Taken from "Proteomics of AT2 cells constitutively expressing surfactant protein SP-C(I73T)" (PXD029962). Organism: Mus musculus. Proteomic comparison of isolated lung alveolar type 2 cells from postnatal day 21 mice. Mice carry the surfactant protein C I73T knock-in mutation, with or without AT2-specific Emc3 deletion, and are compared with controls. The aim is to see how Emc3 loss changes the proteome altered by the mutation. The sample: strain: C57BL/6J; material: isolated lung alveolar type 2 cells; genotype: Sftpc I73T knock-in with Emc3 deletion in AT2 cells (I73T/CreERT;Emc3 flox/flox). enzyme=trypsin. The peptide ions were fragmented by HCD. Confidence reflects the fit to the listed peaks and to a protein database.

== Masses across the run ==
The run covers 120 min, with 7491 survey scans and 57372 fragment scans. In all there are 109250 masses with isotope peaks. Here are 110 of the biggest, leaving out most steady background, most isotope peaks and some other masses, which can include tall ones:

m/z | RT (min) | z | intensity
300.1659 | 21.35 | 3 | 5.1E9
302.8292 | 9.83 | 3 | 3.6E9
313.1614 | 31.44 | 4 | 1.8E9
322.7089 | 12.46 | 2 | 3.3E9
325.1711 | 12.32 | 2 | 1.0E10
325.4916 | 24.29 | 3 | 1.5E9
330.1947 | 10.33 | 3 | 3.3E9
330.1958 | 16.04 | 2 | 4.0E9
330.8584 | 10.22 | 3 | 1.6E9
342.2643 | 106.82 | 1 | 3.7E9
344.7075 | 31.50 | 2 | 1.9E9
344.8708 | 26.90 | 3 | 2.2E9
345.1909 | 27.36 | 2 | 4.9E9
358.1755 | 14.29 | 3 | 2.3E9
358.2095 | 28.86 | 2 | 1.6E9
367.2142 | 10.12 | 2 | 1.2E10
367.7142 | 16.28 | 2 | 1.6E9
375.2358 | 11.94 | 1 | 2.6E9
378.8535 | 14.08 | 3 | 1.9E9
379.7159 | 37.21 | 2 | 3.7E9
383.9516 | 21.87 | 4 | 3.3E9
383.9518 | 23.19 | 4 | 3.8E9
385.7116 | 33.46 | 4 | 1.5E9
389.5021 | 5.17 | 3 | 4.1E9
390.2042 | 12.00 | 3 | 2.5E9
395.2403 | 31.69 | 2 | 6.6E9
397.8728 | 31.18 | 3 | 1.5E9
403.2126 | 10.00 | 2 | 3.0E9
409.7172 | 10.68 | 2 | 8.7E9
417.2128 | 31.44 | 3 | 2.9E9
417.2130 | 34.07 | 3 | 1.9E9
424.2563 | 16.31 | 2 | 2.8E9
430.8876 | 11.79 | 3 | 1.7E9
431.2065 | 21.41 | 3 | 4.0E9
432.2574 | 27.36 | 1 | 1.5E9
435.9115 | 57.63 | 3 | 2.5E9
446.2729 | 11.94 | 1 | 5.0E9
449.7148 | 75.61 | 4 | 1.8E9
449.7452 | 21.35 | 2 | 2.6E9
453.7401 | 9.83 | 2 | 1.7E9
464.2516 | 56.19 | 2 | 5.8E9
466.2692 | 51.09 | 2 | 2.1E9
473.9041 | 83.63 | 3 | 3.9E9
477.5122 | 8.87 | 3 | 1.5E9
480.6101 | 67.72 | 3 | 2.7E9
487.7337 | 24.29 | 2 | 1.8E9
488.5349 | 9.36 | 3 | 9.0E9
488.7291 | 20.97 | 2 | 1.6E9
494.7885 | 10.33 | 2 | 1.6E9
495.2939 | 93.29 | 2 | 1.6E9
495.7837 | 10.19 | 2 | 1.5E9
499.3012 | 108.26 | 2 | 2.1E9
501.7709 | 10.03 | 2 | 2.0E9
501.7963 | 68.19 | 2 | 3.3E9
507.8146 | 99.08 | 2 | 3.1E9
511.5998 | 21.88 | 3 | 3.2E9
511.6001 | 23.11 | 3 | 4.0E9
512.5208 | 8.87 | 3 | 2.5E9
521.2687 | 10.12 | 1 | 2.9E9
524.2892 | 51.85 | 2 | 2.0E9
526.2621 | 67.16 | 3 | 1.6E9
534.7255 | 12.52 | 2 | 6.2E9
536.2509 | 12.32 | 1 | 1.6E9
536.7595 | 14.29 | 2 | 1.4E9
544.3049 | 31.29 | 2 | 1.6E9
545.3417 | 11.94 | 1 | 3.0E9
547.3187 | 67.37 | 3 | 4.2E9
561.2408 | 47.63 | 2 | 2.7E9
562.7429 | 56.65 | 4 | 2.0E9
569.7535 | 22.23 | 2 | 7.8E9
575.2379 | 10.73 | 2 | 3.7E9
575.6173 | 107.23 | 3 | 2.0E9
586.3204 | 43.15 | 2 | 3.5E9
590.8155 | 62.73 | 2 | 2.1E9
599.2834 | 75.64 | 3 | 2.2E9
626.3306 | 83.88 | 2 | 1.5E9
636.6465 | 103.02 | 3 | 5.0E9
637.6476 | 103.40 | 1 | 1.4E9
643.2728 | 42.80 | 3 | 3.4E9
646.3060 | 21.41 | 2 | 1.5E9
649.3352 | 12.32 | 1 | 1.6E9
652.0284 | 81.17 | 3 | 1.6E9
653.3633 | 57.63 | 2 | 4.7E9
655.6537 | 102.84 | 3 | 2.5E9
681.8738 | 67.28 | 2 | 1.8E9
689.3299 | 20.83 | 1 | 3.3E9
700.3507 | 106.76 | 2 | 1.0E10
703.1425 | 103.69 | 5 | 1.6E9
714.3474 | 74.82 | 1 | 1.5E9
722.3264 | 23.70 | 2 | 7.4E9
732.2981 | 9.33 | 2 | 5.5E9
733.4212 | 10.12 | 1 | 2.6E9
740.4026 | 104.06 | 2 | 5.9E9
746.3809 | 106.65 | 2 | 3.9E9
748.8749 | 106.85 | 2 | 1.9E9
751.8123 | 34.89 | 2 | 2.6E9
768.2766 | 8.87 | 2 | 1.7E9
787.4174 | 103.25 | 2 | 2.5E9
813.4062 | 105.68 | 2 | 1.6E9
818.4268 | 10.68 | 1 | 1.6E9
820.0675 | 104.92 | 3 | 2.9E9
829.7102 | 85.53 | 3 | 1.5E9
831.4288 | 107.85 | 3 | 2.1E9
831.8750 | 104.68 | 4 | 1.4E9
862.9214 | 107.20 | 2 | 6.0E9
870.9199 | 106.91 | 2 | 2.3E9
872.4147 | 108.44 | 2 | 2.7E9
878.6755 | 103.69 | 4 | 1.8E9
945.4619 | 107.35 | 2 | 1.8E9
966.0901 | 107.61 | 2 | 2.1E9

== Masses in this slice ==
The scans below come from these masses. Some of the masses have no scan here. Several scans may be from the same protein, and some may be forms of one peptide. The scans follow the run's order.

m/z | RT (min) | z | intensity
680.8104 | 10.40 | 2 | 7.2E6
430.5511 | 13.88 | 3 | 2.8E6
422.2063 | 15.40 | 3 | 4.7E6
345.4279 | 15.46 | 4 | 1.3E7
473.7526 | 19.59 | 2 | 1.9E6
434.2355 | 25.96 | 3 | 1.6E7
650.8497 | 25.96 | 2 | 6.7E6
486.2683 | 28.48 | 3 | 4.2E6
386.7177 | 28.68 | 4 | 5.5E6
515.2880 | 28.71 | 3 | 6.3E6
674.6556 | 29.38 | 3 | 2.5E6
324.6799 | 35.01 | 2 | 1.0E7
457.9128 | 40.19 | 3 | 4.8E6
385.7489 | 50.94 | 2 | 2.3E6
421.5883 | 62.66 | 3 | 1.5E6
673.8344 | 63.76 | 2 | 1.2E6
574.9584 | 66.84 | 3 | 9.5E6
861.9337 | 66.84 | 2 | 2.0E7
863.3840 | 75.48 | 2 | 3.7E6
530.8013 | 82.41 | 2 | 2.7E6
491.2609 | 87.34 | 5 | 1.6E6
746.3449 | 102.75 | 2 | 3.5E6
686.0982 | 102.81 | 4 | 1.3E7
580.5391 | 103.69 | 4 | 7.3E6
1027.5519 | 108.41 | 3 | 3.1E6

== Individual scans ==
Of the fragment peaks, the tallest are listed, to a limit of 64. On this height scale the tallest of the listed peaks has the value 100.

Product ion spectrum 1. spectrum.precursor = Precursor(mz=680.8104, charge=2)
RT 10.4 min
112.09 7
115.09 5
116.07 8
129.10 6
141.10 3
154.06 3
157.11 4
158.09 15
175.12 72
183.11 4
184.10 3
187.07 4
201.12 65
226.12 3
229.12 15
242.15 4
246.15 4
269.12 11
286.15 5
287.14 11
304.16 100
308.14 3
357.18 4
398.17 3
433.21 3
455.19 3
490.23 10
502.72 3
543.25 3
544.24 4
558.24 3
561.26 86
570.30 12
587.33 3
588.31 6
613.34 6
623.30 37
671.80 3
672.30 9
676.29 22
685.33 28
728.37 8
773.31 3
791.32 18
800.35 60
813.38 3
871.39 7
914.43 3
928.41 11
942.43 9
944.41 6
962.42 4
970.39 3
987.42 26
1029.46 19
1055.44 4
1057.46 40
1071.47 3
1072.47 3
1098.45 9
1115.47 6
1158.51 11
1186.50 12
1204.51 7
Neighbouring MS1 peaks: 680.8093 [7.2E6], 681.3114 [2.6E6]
Match: DLQGRDDAGEER [0.99]
Identified fragments: immonium R-NH3 (112.09); y1-H2O (157.11); y1-NH3 (158.09); y1 (175.12); int DA (187.07); a2 (201.12); b2 (229.12); int LQ (242.15); y2-H2O (286.15); y2-NH3 (287.14); y2 (304.16); b3 (357.18); y3 (433.21); y4 (490.23); y9(2+) (502.72); y5-H2O (543.25); y5-NH3 (544.24); y10-NH3(2+) (558.24); y5 (561.26); b5 (570.30); y11(2+) (623.30); prec-H2O(2+) (671.80); prec-NH3(2+) (672.30); y6 (676.29); b6 (685.33); y7-H2O (773.31); y7 (791.32); b7 (800.35); b8 (871.39); b9 (928.41); y9-NH3 (987.42); a10 (1029.46); b10 (1057.46); y10-NH3 (1115.47); a11 (1158.51); b11 (1186.50)

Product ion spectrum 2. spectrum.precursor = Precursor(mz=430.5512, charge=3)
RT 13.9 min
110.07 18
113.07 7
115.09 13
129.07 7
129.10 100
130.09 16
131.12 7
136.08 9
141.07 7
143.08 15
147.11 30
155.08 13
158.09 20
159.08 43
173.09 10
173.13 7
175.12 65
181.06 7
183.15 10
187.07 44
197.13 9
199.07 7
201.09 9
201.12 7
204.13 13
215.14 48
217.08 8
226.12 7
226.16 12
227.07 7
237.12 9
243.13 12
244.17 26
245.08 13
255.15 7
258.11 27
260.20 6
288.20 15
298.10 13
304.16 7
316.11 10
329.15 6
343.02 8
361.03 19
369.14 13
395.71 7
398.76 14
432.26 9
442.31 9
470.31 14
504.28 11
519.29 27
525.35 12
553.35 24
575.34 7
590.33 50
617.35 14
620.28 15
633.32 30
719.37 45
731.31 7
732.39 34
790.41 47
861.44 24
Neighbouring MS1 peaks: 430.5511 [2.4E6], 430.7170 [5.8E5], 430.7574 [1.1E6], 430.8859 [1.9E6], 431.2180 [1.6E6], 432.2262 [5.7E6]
Match: LEDAAAEASKER [0.99]
Identified fragments: y1-NH3 (158.09); y1 (175.12); a2 (215.14); b2 (243.13); int DAA (258.11); int EDA-H2O (298.10); y2 (304.16); int EDA (316.11); int DAAA (329.15); y7(2+) (395.71); y3 (432.26); y4 (519.29); y5 (590.33); y6 (719.37); y7 (790.41); y8 (861.44)

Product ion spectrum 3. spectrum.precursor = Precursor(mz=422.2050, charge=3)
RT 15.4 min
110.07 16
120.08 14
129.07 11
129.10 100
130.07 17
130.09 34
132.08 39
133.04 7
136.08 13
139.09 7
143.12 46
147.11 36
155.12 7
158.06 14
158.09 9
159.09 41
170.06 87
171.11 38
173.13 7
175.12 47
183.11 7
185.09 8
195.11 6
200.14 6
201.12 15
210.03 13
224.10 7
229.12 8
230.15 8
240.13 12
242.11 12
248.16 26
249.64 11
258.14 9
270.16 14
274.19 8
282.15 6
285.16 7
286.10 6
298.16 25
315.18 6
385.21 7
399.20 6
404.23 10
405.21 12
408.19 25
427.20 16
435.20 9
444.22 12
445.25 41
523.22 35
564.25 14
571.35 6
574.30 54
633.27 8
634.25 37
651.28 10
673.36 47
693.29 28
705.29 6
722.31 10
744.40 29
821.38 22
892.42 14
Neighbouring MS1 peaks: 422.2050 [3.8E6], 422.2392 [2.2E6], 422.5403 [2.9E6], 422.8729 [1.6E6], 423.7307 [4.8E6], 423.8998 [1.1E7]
Match: WKEVAQDC[Carbamidomethyl]TK [0.99]
Identified fragments: y1-H2O (129.10); y1-NH3 (130.09); immonium C(cam) (133.04); y1 (147.11); b2(2+) (158.09); immonium W (159.09); y2-H2O (230.15); y2 (248.16); b2-NH3 (298.16); b2 (315.18); y3 (408.19); b3-NH3 (427.20); b3 (444.22); y4 (523.22); y5-H2O (633.27); y5-NH3 (634.25); y5 (651.28); y6-NH3 (705.29); y6 (722.31); y7 (821.38)

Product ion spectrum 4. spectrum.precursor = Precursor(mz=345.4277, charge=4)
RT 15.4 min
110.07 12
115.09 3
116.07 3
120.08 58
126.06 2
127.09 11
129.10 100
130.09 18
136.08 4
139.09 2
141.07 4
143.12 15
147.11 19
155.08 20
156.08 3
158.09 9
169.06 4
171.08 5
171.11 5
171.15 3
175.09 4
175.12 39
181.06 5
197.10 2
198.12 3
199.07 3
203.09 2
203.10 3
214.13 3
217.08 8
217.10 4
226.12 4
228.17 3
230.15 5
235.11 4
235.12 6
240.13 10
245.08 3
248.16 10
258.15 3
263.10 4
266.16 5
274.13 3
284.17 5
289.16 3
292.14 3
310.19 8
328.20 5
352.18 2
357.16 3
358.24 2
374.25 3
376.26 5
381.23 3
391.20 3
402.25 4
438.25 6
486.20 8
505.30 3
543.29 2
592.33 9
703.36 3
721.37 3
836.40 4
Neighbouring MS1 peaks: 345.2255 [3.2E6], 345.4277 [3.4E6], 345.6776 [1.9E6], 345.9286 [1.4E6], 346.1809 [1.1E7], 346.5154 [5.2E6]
Match: none found

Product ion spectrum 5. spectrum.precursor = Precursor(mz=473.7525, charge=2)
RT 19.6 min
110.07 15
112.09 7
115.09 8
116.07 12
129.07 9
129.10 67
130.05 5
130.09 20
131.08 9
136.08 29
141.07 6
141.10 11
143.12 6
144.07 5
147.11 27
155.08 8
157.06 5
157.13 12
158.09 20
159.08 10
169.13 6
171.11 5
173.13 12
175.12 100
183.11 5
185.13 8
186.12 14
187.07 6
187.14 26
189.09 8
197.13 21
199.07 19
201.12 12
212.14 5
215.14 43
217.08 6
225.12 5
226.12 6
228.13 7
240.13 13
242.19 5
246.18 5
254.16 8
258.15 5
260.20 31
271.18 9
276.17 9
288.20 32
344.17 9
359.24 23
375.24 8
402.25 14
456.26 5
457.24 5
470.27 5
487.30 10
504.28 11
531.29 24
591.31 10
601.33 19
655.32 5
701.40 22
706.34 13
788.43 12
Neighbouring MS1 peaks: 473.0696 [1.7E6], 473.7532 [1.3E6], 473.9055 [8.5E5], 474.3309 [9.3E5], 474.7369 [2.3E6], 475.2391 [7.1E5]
Match: ASSGLEQVR [0.90]
Identified fragments: immonium R-NH3 (112.09); a2 (131.08); b2-H2O (141.07); y1-NH3 (158.09); b2 (159.08); y1 (175.12); int SGL-H2O (240.13); int SGL (258.15); y3 (402.25); y4 (531.29); y6 (701.40); y7 (788.43)
Further peaks fit a co-eluting peptide: ELDSEVTR (2+, m/z 474.74): y2 (276.17); y3 (375.24); y4 (504.28); y5 (591.31); y6 (706.34)

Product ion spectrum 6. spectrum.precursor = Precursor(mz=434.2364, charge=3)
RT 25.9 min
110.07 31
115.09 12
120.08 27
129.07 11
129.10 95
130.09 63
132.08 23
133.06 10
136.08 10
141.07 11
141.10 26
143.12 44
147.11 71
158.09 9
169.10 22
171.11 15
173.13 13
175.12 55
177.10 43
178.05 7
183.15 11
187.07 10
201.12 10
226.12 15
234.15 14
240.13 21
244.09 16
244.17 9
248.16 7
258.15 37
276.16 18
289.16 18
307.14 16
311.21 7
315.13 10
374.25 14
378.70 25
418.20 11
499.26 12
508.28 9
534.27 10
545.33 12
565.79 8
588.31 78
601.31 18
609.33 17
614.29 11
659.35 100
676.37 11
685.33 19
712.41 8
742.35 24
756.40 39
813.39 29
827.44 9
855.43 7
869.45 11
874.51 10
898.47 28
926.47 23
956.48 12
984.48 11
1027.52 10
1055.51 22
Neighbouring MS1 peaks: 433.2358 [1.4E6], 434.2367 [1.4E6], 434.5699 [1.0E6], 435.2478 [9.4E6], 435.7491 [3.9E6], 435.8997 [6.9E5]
Match: VADQVRDQLEK [0.99]
Identified fragments: y1-H2O (129.10); y1-NH3 (130.09); a2 (143.12); y1 (147.11); b2 (171.11); a3 (258.15); y2 (276.16); y8(2+) (508.28); y9(2+) (565.79); y10(2+) (601.31)

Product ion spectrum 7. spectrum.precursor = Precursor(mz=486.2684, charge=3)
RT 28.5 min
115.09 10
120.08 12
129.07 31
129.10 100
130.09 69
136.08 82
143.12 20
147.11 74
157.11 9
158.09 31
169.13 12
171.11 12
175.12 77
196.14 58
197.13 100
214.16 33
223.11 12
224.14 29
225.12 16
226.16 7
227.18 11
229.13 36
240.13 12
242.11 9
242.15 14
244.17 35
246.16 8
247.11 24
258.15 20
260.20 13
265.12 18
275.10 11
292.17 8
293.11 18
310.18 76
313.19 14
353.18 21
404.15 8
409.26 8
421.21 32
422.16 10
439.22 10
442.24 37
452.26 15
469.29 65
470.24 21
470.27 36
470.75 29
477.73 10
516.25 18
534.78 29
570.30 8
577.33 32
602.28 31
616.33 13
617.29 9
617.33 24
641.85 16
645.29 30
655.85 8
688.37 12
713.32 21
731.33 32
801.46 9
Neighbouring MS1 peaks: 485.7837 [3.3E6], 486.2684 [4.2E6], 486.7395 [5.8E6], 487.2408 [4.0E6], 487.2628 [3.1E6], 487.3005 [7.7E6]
Match: RVADQVRDQLEK [0.90]
Identified fragments: y1-H2O (129.10); y1-NH3 (130.09); y1 (147.11); y2-H2O (258.15); b4 (442.24); b8(2+) (470.75); b9(2+) (534.78); b5 (570.30); y11-H2O(2+) (641.85); b11(2+) (655.85)

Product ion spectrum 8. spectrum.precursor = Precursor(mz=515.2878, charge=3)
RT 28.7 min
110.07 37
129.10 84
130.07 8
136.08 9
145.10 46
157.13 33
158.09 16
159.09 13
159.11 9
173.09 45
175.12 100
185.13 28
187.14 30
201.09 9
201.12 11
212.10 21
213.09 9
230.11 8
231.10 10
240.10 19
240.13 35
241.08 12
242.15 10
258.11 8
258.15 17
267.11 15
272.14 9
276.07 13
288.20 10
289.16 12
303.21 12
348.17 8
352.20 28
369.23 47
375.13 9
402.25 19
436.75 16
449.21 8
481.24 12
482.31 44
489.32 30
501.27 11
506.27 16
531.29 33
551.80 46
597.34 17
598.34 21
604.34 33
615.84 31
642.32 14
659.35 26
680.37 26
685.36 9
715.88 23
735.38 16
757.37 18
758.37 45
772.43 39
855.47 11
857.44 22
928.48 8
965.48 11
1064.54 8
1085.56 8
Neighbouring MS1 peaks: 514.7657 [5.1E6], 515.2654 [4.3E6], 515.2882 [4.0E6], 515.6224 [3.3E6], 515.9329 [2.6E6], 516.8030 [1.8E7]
Match: LAEKTEAVERLER [0.99]
Identified fragments: a2 (157.13); y1-NH3 (158.09); y1 (175.12); b2 (185.13); y7(2+) (436.75); y8(2+) (501.27); y9(2+) (551.80); y10(2+) (615.84); y11(2+) (680.37); b12(2+) (685.36); y12(2+) (715.88); y7-NH3 (855.47); y9-NH3 (1085.56)
Further peaks fit a co-eluting peptide: TAVC[Carbamidomethyl]DIPPR (2+, m/z 514.76): b2 (173.09); y3 (369.23); y4 (482.31); y5 (597.34); y6 (757.37)

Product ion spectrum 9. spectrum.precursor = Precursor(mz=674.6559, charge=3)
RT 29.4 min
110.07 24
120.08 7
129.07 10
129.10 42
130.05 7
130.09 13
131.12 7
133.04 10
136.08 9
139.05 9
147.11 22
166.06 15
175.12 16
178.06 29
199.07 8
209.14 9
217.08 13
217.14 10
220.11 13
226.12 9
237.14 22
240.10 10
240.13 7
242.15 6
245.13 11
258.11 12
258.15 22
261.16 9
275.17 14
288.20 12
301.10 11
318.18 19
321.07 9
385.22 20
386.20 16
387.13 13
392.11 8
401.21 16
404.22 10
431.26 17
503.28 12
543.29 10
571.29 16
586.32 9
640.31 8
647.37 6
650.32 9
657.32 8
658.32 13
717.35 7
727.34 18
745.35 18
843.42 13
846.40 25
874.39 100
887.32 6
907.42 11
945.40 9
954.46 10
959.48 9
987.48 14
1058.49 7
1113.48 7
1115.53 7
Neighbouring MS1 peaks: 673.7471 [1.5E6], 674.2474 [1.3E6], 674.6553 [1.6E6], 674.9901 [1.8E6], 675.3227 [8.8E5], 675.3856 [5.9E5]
Match: RLDGESSELQEQM[Oxidation]VEQK [0.99]
Identified fragments: y1-H2O (129.10); y1-NH3 (130.09); y1 (147.11); y2-NH3 (258.15); y2 (275.17); b3 (385.22); y3-H2O (386.20); y3 (404.22); y4 (503.28); a5 (543.29); b5 (571.29); y5-CH4SO (586.32); b6-H2O (640.31); y5 (650.32); b6 (658.32); a7 (717.35); b7-H2O (727.34); b7 (745.35); y7-CH4SO (843.42); a8 (846.40); b8 (874.39); y7 (907.42); a9 (959.48); b9 (987.48); b10 (1115.53)

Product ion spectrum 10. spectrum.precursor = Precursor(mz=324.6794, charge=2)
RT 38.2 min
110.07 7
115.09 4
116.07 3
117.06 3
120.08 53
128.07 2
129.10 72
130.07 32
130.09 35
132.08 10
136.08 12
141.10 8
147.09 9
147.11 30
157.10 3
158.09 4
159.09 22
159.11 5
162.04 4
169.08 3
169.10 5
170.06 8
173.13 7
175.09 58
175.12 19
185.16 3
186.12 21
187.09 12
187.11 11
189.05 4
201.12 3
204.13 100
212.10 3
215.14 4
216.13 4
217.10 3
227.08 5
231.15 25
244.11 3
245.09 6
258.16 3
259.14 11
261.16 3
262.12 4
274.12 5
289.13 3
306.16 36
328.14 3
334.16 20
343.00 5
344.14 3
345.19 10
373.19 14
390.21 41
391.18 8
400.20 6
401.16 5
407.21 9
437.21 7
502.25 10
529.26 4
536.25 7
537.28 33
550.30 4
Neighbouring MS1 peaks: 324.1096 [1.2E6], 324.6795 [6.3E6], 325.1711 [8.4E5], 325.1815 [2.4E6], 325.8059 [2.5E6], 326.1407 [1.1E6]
Match: no confident match

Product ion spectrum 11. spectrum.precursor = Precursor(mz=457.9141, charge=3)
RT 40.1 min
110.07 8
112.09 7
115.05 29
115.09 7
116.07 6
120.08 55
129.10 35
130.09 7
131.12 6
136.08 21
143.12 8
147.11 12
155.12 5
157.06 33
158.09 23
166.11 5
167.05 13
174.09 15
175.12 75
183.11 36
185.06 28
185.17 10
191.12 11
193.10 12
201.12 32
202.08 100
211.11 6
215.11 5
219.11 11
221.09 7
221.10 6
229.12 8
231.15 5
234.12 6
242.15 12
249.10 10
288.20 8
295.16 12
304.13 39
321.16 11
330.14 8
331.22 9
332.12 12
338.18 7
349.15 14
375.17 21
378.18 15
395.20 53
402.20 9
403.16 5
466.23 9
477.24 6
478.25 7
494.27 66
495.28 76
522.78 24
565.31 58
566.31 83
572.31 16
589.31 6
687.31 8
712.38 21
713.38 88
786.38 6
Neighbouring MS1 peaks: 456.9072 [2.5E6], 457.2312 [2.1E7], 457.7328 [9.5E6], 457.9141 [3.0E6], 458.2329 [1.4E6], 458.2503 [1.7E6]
Match: EVVLQVDEERR [0.99]
Identified fragments: immonium R-NH3 (112.09); y1-NH3 (158.09); y2(2+) (166.11); y1 (175.12); a2 (201.12); b2-H2O (211.11); b2 (229.12); y4(2+) (295.16); y2 (331.22); y6(2+) (402.20); y7(2+) (466.23); y8(2+) (522.78); y9(2+) (572.31); y4 (589.31); y5-NH3 (687.31); y6-NH3 (786.38)

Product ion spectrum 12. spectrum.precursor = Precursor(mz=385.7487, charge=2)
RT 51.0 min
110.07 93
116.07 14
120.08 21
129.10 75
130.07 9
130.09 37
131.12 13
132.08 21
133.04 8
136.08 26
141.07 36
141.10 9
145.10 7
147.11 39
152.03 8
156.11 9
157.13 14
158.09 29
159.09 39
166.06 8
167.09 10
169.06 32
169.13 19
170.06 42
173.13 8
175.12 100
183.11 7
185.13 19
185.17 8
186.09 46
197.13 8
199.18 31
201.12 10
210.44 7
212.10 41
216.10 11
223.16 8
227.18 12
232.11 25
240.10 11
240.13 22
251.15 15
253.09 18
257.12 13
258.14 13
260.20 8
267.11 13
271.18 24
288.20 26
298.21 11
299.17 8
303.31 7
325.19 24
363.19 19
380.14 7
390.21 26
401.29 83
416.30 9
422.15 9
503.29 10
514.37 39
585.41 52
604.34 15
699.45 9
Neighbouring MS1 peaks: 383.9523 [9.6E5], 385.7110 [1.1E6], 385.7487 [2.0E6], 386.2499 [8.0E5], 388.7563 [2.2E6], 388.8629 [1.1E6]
Match: ANALLIR [0.95]
Identified fragments: a2 (158.09); b2-NH3 (169.06); y1 (175.12); b2 (186.09); b3-NH3 (240.10); b3 (257.12); y2-NH3 (271.18); y2 (288.20); int ALL (298.21); int NAL (299.17); y3 (401.29); y4 (514.37); y5 (585.41); y6 (699.45)

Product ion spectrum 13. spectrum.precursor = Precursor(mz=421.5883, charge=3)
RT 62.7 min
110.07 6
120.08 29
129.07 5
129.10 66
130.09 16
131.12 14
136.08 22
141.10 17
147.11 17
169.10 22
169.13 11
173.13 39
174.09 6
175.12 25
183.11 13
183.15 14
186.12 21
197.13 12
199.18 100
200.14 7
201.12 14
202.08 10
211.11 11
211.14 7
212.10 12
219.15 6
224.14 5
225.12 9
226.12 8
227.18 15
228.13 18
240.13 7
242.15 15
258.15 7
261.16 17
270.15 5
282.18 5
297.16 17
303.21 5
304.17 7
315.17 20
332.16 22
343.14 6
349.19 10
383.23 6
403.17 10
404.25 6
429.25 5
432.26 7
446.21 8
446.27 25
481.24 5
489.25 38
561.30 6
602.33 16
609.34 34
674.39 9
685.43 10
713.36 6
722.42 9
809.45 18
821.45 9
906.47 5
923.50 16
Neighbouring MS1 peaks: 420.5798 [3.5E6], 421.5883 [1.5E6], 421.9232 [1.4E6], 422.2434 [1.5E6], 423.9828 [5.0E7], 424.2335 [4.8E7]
Match: LIINSLYK[Carbamidomethyl]NK [0.90]
Identified fragments: y1-H2O (129.10); y1-NH3 (130.09); immonium Y (136.08); y1 (147.11); a2 (199.18); b2 (227.18); y2 (261.16); int INS-H2O (297.16); int INS (315.17); y3-NH3 (429.25); y3 (446.27); y4 (609.34); y5 (722.42); y6 (809.45); y7-NH3 (906.47); y7 (923.50)

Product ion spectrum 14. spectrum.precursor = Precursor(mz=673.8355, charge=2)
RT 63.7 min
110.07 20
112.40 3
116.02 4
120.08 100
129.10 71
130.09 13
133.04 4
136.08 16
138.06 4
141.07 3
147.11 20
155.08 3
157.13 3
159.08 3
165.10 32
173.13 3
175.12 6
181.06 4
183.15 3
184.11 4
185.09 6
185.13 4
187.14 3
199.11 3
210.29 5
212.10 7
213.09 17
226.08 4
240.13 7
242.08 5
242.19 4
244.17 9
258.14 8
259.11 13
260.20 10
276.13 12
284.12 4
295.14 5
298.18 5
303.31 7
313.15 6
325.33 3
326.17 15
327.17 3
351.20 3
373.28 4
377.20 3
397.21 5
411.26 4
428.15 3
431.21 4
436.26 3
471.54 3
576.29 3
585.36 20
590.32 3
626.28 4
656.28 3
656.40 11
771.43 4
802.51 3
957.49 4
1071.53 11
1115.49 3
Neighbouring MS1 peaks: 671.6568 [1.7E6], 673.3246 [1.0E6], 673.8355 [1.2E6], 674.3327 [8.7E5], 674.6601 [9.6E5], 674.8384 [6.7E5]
Match: FQNGEDAPDILK [0.99]
Identified fragments: immonium F (120.08); y1-H2O (129.10); y1-NH3 (130.09); y1 (147.11); y2-H2O (242.19); b2-NH3 (259.11); y2 (260.20); b2 (276.13); int DAP (284.12); int PDI (326.17); y3 (373.28); int APDI (397.21); y5 (585.36); y6 (656.40); y7 (771.43); y9 (957.49); y10 (1071.53)

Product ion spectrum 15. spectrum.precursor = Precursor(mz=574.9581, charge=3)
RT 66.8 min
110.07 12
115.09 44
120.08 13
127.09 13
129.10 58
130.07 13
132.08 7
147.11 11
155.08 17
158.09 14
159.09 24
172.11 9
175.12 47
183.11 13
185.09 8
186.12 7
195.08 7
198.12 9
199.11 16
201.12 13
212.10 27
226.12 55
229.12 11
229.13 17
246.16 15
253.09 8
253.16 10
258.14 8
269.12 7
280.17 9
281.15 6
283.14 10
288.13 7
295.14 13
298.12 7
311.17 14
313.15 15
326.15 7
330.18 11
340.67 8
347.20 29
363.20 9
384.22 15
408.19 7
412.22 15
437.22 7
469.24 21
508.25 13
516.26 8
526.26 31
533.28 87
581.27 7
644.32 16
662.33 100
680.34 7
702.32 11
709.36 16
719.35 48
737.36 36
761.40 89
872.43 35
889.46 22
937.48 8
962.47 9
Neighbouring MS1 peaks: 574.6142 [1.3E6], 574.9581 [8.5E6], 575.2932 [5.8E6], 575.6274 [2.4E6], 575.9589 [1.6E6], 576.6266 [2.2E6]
Match: TPNVGGPGGPQVEWTAR [0.98]
Identified fragments: int GP-CO (127.09); int GP (155.08); y1-NH3 (158.09); immonium W (159.09); y1 (175.12); int PQ-CO (198.12); b2 (199.11); int VE-CO (201.12); int PN (212.10); int PQ (226.12); int VE (229.12); y2-NH3 (229.13); y2 (246.16); int GGPG (269.12); int GPQ (283.14); int WT (288.13); b3-H2O (295.14); int PNV (311.17); b3 (313.15); y3-NH3 (330.18); y3 (347.20); a4 (384.22); b4 (412.22); int PGGPQ (437.22); b5 (469.24); b6-H2O (508.25); y4-NH3 (516.26); b6 (526.26); y4 (533.28); y5-H2O (644.32); y5 (662.33); b8 (680.34); a9 (709.36); b9-H2O (719.35); b9 (737.36); y6 (761.40); y7-NH3 (872.43); y7 (889.46); b11 (962.47)

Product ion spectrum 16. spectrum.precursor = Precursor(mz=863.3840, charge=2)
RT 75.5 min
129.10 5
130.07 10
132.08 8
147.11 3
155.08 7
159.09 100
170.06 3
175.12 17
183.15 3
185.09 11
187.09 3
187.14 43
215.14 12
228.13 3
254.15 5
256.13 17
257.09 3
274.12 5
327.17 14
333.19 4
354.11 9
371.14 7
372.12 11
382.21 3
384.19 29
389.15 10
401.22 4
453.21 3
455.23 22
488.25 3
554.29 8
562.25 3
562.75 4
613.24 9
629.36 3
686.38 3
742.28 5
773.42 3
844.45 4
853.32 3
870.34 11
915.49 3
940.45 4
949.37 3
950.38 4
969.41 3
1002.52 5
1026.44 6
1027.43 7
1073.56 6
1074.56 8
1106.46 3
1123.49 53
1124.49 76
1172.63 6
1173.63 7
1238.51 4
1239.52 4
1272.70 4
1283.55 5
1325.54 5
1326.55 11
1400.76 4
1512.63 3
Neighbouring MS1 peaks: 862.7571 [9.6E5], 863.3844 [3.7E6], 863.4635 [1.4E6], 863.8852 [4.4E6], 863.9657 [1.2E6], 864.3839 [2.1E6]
Match: TLWSDPGVQEC[Carbamidomethyl]YDR [0.99]
Identified fragments: int PG (155.08); immonium W (159.09); y1 (175.12); a2 (187.14); b2 (215.14); int VQ (228.13); int PGV (254.15); int WS (274.12); int WSD-H2O (371.14); int PGVQ (382.21); int WSD (389.15); b3 (401.22); y3 (453.21); b4 (488.25); y9(2+) (562.25); y4 (613.24); y5 (742.28); y6-NH3 (853.32); y6 (870.34); y7 (969.41); y8 (1026.44); y8 13C (1027.43); y9-NH3 (1106.46); y9 (1123.49); y10 (1238.51); y10 13C (1239.52); y11 (1325.54)

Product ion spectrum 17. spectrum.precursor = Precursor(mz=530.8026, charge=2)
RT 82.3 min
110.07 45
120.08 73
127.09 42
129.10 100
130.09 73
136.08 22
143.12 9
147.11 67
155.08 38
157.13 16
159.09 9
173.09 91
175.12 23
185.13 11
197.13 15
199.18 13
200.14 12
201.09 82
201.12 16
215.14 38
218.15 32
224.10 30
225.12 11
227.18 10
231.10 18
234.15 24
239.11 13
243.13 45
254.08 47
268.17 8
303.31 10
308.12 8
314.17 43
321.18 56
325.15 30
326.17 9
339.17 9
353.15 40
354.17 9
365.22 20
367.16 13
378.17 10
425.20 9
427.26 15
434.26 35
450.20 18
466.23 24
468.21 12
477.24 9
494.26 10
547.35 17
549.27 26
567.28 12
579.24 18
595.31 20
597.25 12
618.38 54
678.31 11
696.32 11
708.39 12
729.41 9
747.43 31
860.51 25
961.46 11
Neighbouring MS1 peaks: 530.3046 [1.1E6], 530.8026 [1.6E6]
Match: AELEALLSSK [0.90]
Identified fragments: y1-H2O (129.10); y1-NH3 (130.09); y1 (147.11); a2 (173.09); b2 (201.09); y2 (234.15); b3 (314.17); y3 (321.18); b4-H2O (425.20); int LEAL (427.26); y4 (434.26); y5 (547.35); y6 (618.38); y7-H2O (729.41); y7 (747.43); y8 (860.51)

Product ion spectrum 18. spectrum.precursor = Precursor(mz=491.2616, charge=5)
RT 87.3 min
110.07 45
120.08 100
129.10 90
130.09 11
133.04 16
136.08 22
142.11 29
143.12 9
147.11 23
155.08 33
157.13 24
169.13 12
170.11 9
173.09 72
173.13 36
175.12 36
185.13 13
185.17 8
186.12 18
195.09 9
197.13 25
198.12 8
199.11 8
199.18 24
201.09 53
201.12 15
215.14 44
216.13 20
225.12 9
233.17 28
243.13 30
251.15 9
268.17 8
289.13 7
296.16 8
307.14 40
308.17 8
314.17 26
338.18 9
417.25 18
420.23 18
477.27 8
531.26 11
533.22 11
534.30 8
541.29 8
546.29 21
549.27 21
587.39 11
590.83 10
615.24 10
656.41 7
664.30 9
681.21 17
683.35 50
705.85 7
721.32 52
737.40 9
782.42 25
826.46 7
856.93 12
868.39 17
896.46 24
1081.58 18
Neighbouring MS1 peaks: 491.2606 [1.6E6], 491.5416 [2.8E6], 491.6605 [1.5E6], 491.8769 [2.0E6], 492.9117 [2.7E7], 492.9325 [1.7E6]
Match: AELEALLSSKDDVGKNVHELER [0.99]
Identified fragments: immonium H (110.07); a2 (173.09); y1 (175.12); b2 (201.09); b3-H2O (296.16); b3 (314.17); y3 (417.25); y9(2+) (541.29); y4 (546.29); y10(2+) (590.83); y5 (683.35); y12(2+) (705.85); y6 (782.42); y15(2+) (856.93); y7 (896.46); y9 (1081.58)

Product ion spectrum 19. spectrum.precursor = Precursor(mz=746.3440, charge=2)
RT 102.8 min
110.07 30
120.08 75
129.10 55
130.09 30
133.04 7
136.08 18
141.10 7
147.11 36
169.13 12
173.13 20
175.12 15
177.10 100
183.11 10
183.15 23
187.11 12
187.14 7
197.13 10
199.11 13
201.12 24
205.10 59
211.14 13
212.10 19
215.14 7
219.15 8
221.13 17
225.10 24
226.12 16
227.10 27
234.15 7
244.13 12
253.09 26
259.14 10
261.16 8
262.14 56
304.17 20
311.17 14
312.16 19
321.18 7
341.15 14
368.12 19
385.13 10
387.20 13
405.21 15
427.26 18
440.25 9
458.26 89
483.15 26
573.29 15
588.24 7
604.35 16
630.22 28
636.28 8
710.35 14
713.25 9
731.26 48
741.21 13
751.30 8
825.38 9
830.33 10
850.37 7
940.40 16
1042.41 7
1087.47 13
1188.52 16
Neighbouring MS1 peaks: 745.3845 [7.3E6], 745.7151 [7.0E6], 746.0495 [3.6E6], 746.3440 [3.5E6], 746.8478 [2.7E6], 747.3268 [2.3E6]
Match: GFVTFDDHDPVDK [0.99]
Identified fragments: immonium H (110.07); immonium F (120.08); y1-H2O (129.10); y1-NH3 (130.09); y1 (147.11); int PV-CO (169.13); int VT-CO (173.13); a2 (177.10); int VT-H2O (183.11); int PV (197.13); int VT (201.12); b2 (205.10); int DH-CO (225.10); y2-H2O (244.13); int DH (253.09); y2 (262.14); b3 (304.17); int DPV (312.16); int DDH (368.12); b4-H2O (387.20); b4 (405.21); y4-H2O (440.25); y4 (458.26); int DDHD (483.15); y5 (573.29); y6 (710.35); y7 (825.38); y8 (940.40); y9 (1087.47); y10 (1188.52)

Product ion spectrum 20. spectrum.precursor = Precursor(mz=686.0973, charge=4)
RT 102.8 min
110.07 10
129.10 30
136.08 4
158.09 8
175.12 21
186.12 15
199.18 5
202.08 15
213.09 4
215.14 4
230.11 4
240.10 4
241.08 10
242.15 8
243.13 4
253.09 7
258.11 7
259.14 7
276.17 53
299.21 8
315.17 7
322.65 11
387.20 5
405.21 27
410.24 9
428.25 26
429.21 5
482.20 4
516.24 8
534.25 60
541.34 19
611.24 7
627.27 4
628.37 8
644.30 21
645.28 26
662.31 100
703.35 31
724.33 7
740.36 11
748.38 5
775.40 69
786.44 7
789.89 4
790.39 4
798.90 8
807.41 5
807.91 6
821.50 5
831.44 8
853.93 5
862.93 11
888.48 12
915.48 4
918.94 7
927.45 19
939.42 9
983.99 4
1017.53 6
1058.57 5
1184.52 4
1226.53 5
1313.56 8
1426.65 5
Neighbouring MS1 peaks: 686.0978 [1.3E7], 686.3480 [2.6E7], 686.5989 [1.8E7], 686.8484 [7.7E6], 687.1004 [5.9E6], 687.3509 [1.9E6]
Match: LGKELSSAESQLHDTQELLQEETR [0.99]
Identified fragments: immonium H (110.07); y1-NH3 (158.09); y1 (175.12); int GK (186.12); int EL-CO (215.14); int TQ (230.11); int QE-H2O (240.10); int QL (242.15); int EL (243.13); int HD (253.09); int QE (258.11); y2-NH3 (259.14); y2 (276.17); b3 (299.21); int GKE (315.17); y5-H2O(2+) (322.65); y3-H2O (387.20); y3 (405.21); b4-H2O (410.24); b4 (428.25); int HDTQ (482.20); y4-H2O (516.24); y4 (534.25); b5 (541.34); b6 (628.37); y5-H2O (644.30); y5-NH3 (645.28); y5 (662.31); b14(2+) (748.38); y6 (775.40); b8 (786.44); b15-H2O(2+) (789.89); b15-H2O(2+) 13C (790.39); b15(2+) (798.90); b16-H2O(2+) (853.93); b16(2+) (862.93); y7 (888.48); b9 (915.48); b17-NH3(2+) (918.94); b17(2+) (927.45); b18(2+) (983.99); y8 (1017.53)

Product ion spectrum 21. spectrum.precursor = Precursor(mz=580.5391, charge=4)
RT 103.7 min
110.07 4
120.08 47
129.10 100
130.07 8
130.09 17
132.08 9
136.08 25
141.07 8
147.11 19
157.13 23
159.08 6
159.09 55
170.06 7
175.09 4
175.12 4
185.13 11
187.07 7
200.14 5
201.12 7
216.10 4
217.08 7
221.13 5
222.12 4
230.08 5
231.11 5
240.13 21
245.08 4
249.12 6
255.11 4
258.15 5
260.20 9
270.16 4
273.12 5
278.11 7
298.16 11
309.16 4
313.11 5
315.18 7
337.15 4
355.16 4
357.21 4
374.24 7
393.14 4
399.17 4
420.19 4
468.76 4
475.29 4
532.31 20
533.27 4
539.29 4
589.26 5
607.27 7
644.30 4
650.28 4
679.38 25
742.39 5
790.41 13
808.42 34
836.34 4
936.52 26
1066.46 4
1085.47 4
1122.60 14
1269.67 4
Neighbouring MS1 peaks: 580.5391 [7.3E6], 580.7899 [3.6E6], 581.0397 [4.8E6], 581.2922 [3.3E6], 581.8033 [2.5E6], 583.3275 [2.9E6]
Match: IADEKYNDTFWKEFGTNIK [0.99]
Identified fragments: immonium F (120.08); y1-H2O (129.10); y1-NH3 (130.09); immonium Y (136.08); int GT-H2O (141.07); y1 (147.11); a2 (157.13); int GT (159.08); immonium W (159.09); b2 (185.13); int AD (187.07); int TN (216.10); int DT (217.08); int TF-CO (221.13); int ND (230.08); int TF-H2O (231.11); int DE (245.08); int TF (249.12); int GTN-H2O (255.11); y5-NH3(2+) (258.15); y2 (260.20); int GTN (273.12); int YN (278.11); int WK (315.18); y3-NH3 (357.21); y3 (374.24); int YND (393.14); int FGTN (420.19); y8(2+) (468.76); y4 (475.29); y5 (532.31); y6 (679.38); y7-H2O (790.41); y7 (808.42); y8 (936.52); y9 (1122.60); y10 (1269.67)

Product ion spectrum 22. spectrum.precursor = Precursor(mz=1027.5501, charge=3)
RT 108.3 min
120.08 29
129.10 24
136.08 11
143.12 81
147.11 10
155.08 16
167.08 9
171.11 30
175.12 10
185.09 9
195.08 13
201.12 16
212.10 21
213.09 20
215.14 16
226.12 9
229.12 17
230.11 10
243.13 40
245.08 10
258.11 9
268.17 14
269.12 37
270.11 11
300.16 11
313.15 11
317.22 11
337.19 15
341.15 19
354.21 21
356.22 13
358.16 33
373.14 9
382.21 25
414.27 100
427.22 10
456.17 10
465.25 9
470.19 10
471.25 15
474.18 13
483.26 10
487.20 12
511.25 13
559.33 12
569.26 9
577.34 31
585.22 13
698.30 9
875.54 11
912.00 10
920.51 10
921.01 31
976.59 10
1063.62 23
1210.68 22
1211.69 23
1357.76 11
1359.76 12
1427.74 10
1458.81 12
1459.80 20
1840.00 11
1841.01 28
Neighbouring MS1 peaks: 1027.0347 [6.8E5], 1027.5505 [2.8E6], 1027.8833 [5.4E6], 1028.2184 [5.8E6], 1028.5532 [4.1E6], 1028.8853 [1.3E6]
Match: GIETGAEDLEILPNGLTFFSTGLKYPGIK [0.90]
Identified fragments: immonium F (120.08); y1-H2O (129.10); immonium Y (136.08); a2 (143.12); y1 (147.11); b2 (171.11); int TGA-H2O (212.10); int TGA (230.11); int GAE (258.11); int PGI (268.17); int PNG (269.12); b3 (300.16); y3 (317.22); int LEI (356.22); int EDL (358.16); int GAED (373.14); int LPNG (382.21); y4 (414.27); int DLEI (471.25); int PNGLT (483.26); int EDLE (487.20); b6-H2O (511.25); y5 (577.34); y8 (875.54); y17-NH3(2+) (912.00); y17(2+) (920.51); y9 (976.59); y10 (1063.62); y11 (1210.68); y11 13C (1211.69); y12 (1357.76); y13 (1458.81); y13 13C (1459.80); y17 (1840.00)

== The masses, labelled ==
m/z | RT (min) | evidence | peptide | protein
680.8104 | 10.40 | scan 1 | DLQGRDDAGEER | Myh14
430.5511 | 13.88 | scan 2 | LEDAAAEASKER | Cdc42bpb
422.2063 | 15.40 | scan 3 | WKEVAQDC[Carbamidomethyl]TK | Tomm70
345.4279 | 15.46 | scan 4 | unknown | -
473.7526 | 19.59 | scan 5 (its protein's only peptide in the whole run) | ASSGLEQVR | Tmem234 (rests on one peptide)
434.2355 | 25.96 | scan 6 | VADQVRDQLEK | Myh14
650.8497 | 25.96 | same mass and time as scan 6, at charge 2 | VADQVRDQLEK | Myh14
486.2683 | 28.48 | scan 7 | RVADQVRDQLEK | Myh14
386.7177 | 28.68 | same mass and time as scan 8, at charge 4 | LAEKTEAVERLER | Myh14
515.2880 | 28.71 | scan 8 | LAEKTEAVERLER | Myh14
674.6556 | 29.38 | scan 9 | RLDGESSELQEQM[Oxidation]VEQK | Myh14
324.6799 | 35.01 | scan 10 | unknown | -
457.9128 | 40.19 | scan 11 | EVVLQVDEERR | Myh14
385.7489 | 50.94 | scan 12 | ANALLIR | Gna11 (or a close relative)
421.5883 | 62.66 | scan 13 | LIINSLYK[Carbamidomethyl]NK | Hsp90b1
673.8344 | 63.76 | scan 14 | FQNGEDAPDILK | Slc34a2
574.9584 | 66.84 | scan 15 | TPNVGGPGGPQVEWTAR | Myh14
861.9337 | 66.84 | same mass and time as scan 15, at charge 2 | TPNVGGPGGPQVEWTAR | Myh14
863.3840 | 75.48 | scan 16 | TLWSDPGVQEC[Carbamidomethyl]YDR | Gna11
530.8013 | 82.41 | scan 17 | AELEALLSSK | Myh14
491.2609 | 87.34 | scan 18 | AELEALLSSKDDVGKNVHELER | Myh14
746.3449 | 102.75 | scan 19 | GFVTFDDHDPVDK | Hnrnpa2b1
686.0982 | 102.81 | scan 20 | LGKELSSAESQLHDTQELLQEETR | Myh14
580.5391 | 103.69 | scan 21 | IADEKYNDTFWKEFGTNIK | Hsp90b1
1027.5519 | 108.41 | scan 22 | GIETGAEDLEILPNGLTFFSTGLKYPGIK | Pon1

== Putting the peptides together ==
- Scans 1, 6, 7, 8, 9, 11, 15, 17, 18 and 20: 10 peptides of Myosin-14 (Myh14, Q6URW6). These scans cover residues 33-49, 1080-1096, 1327-1350, 1429-1441, 1532-1553, 1600-1611 and 1874-1895 of its 2000 residues.
- Scans 12 and 16: 2 peptides of Guanine nucleotide-binding protein subunit alpha-11 (Gna11, P21278). These scans cover residues 108-114 and 134-147 of its 359 residues. 1 of the peptides could also come from a close relative.
- Scans 13 and 21: 2 peptides of Endoplasmin (Hsp90b1, P08113). These scans cover residues 88-97 and 475-493 of its 802 residues.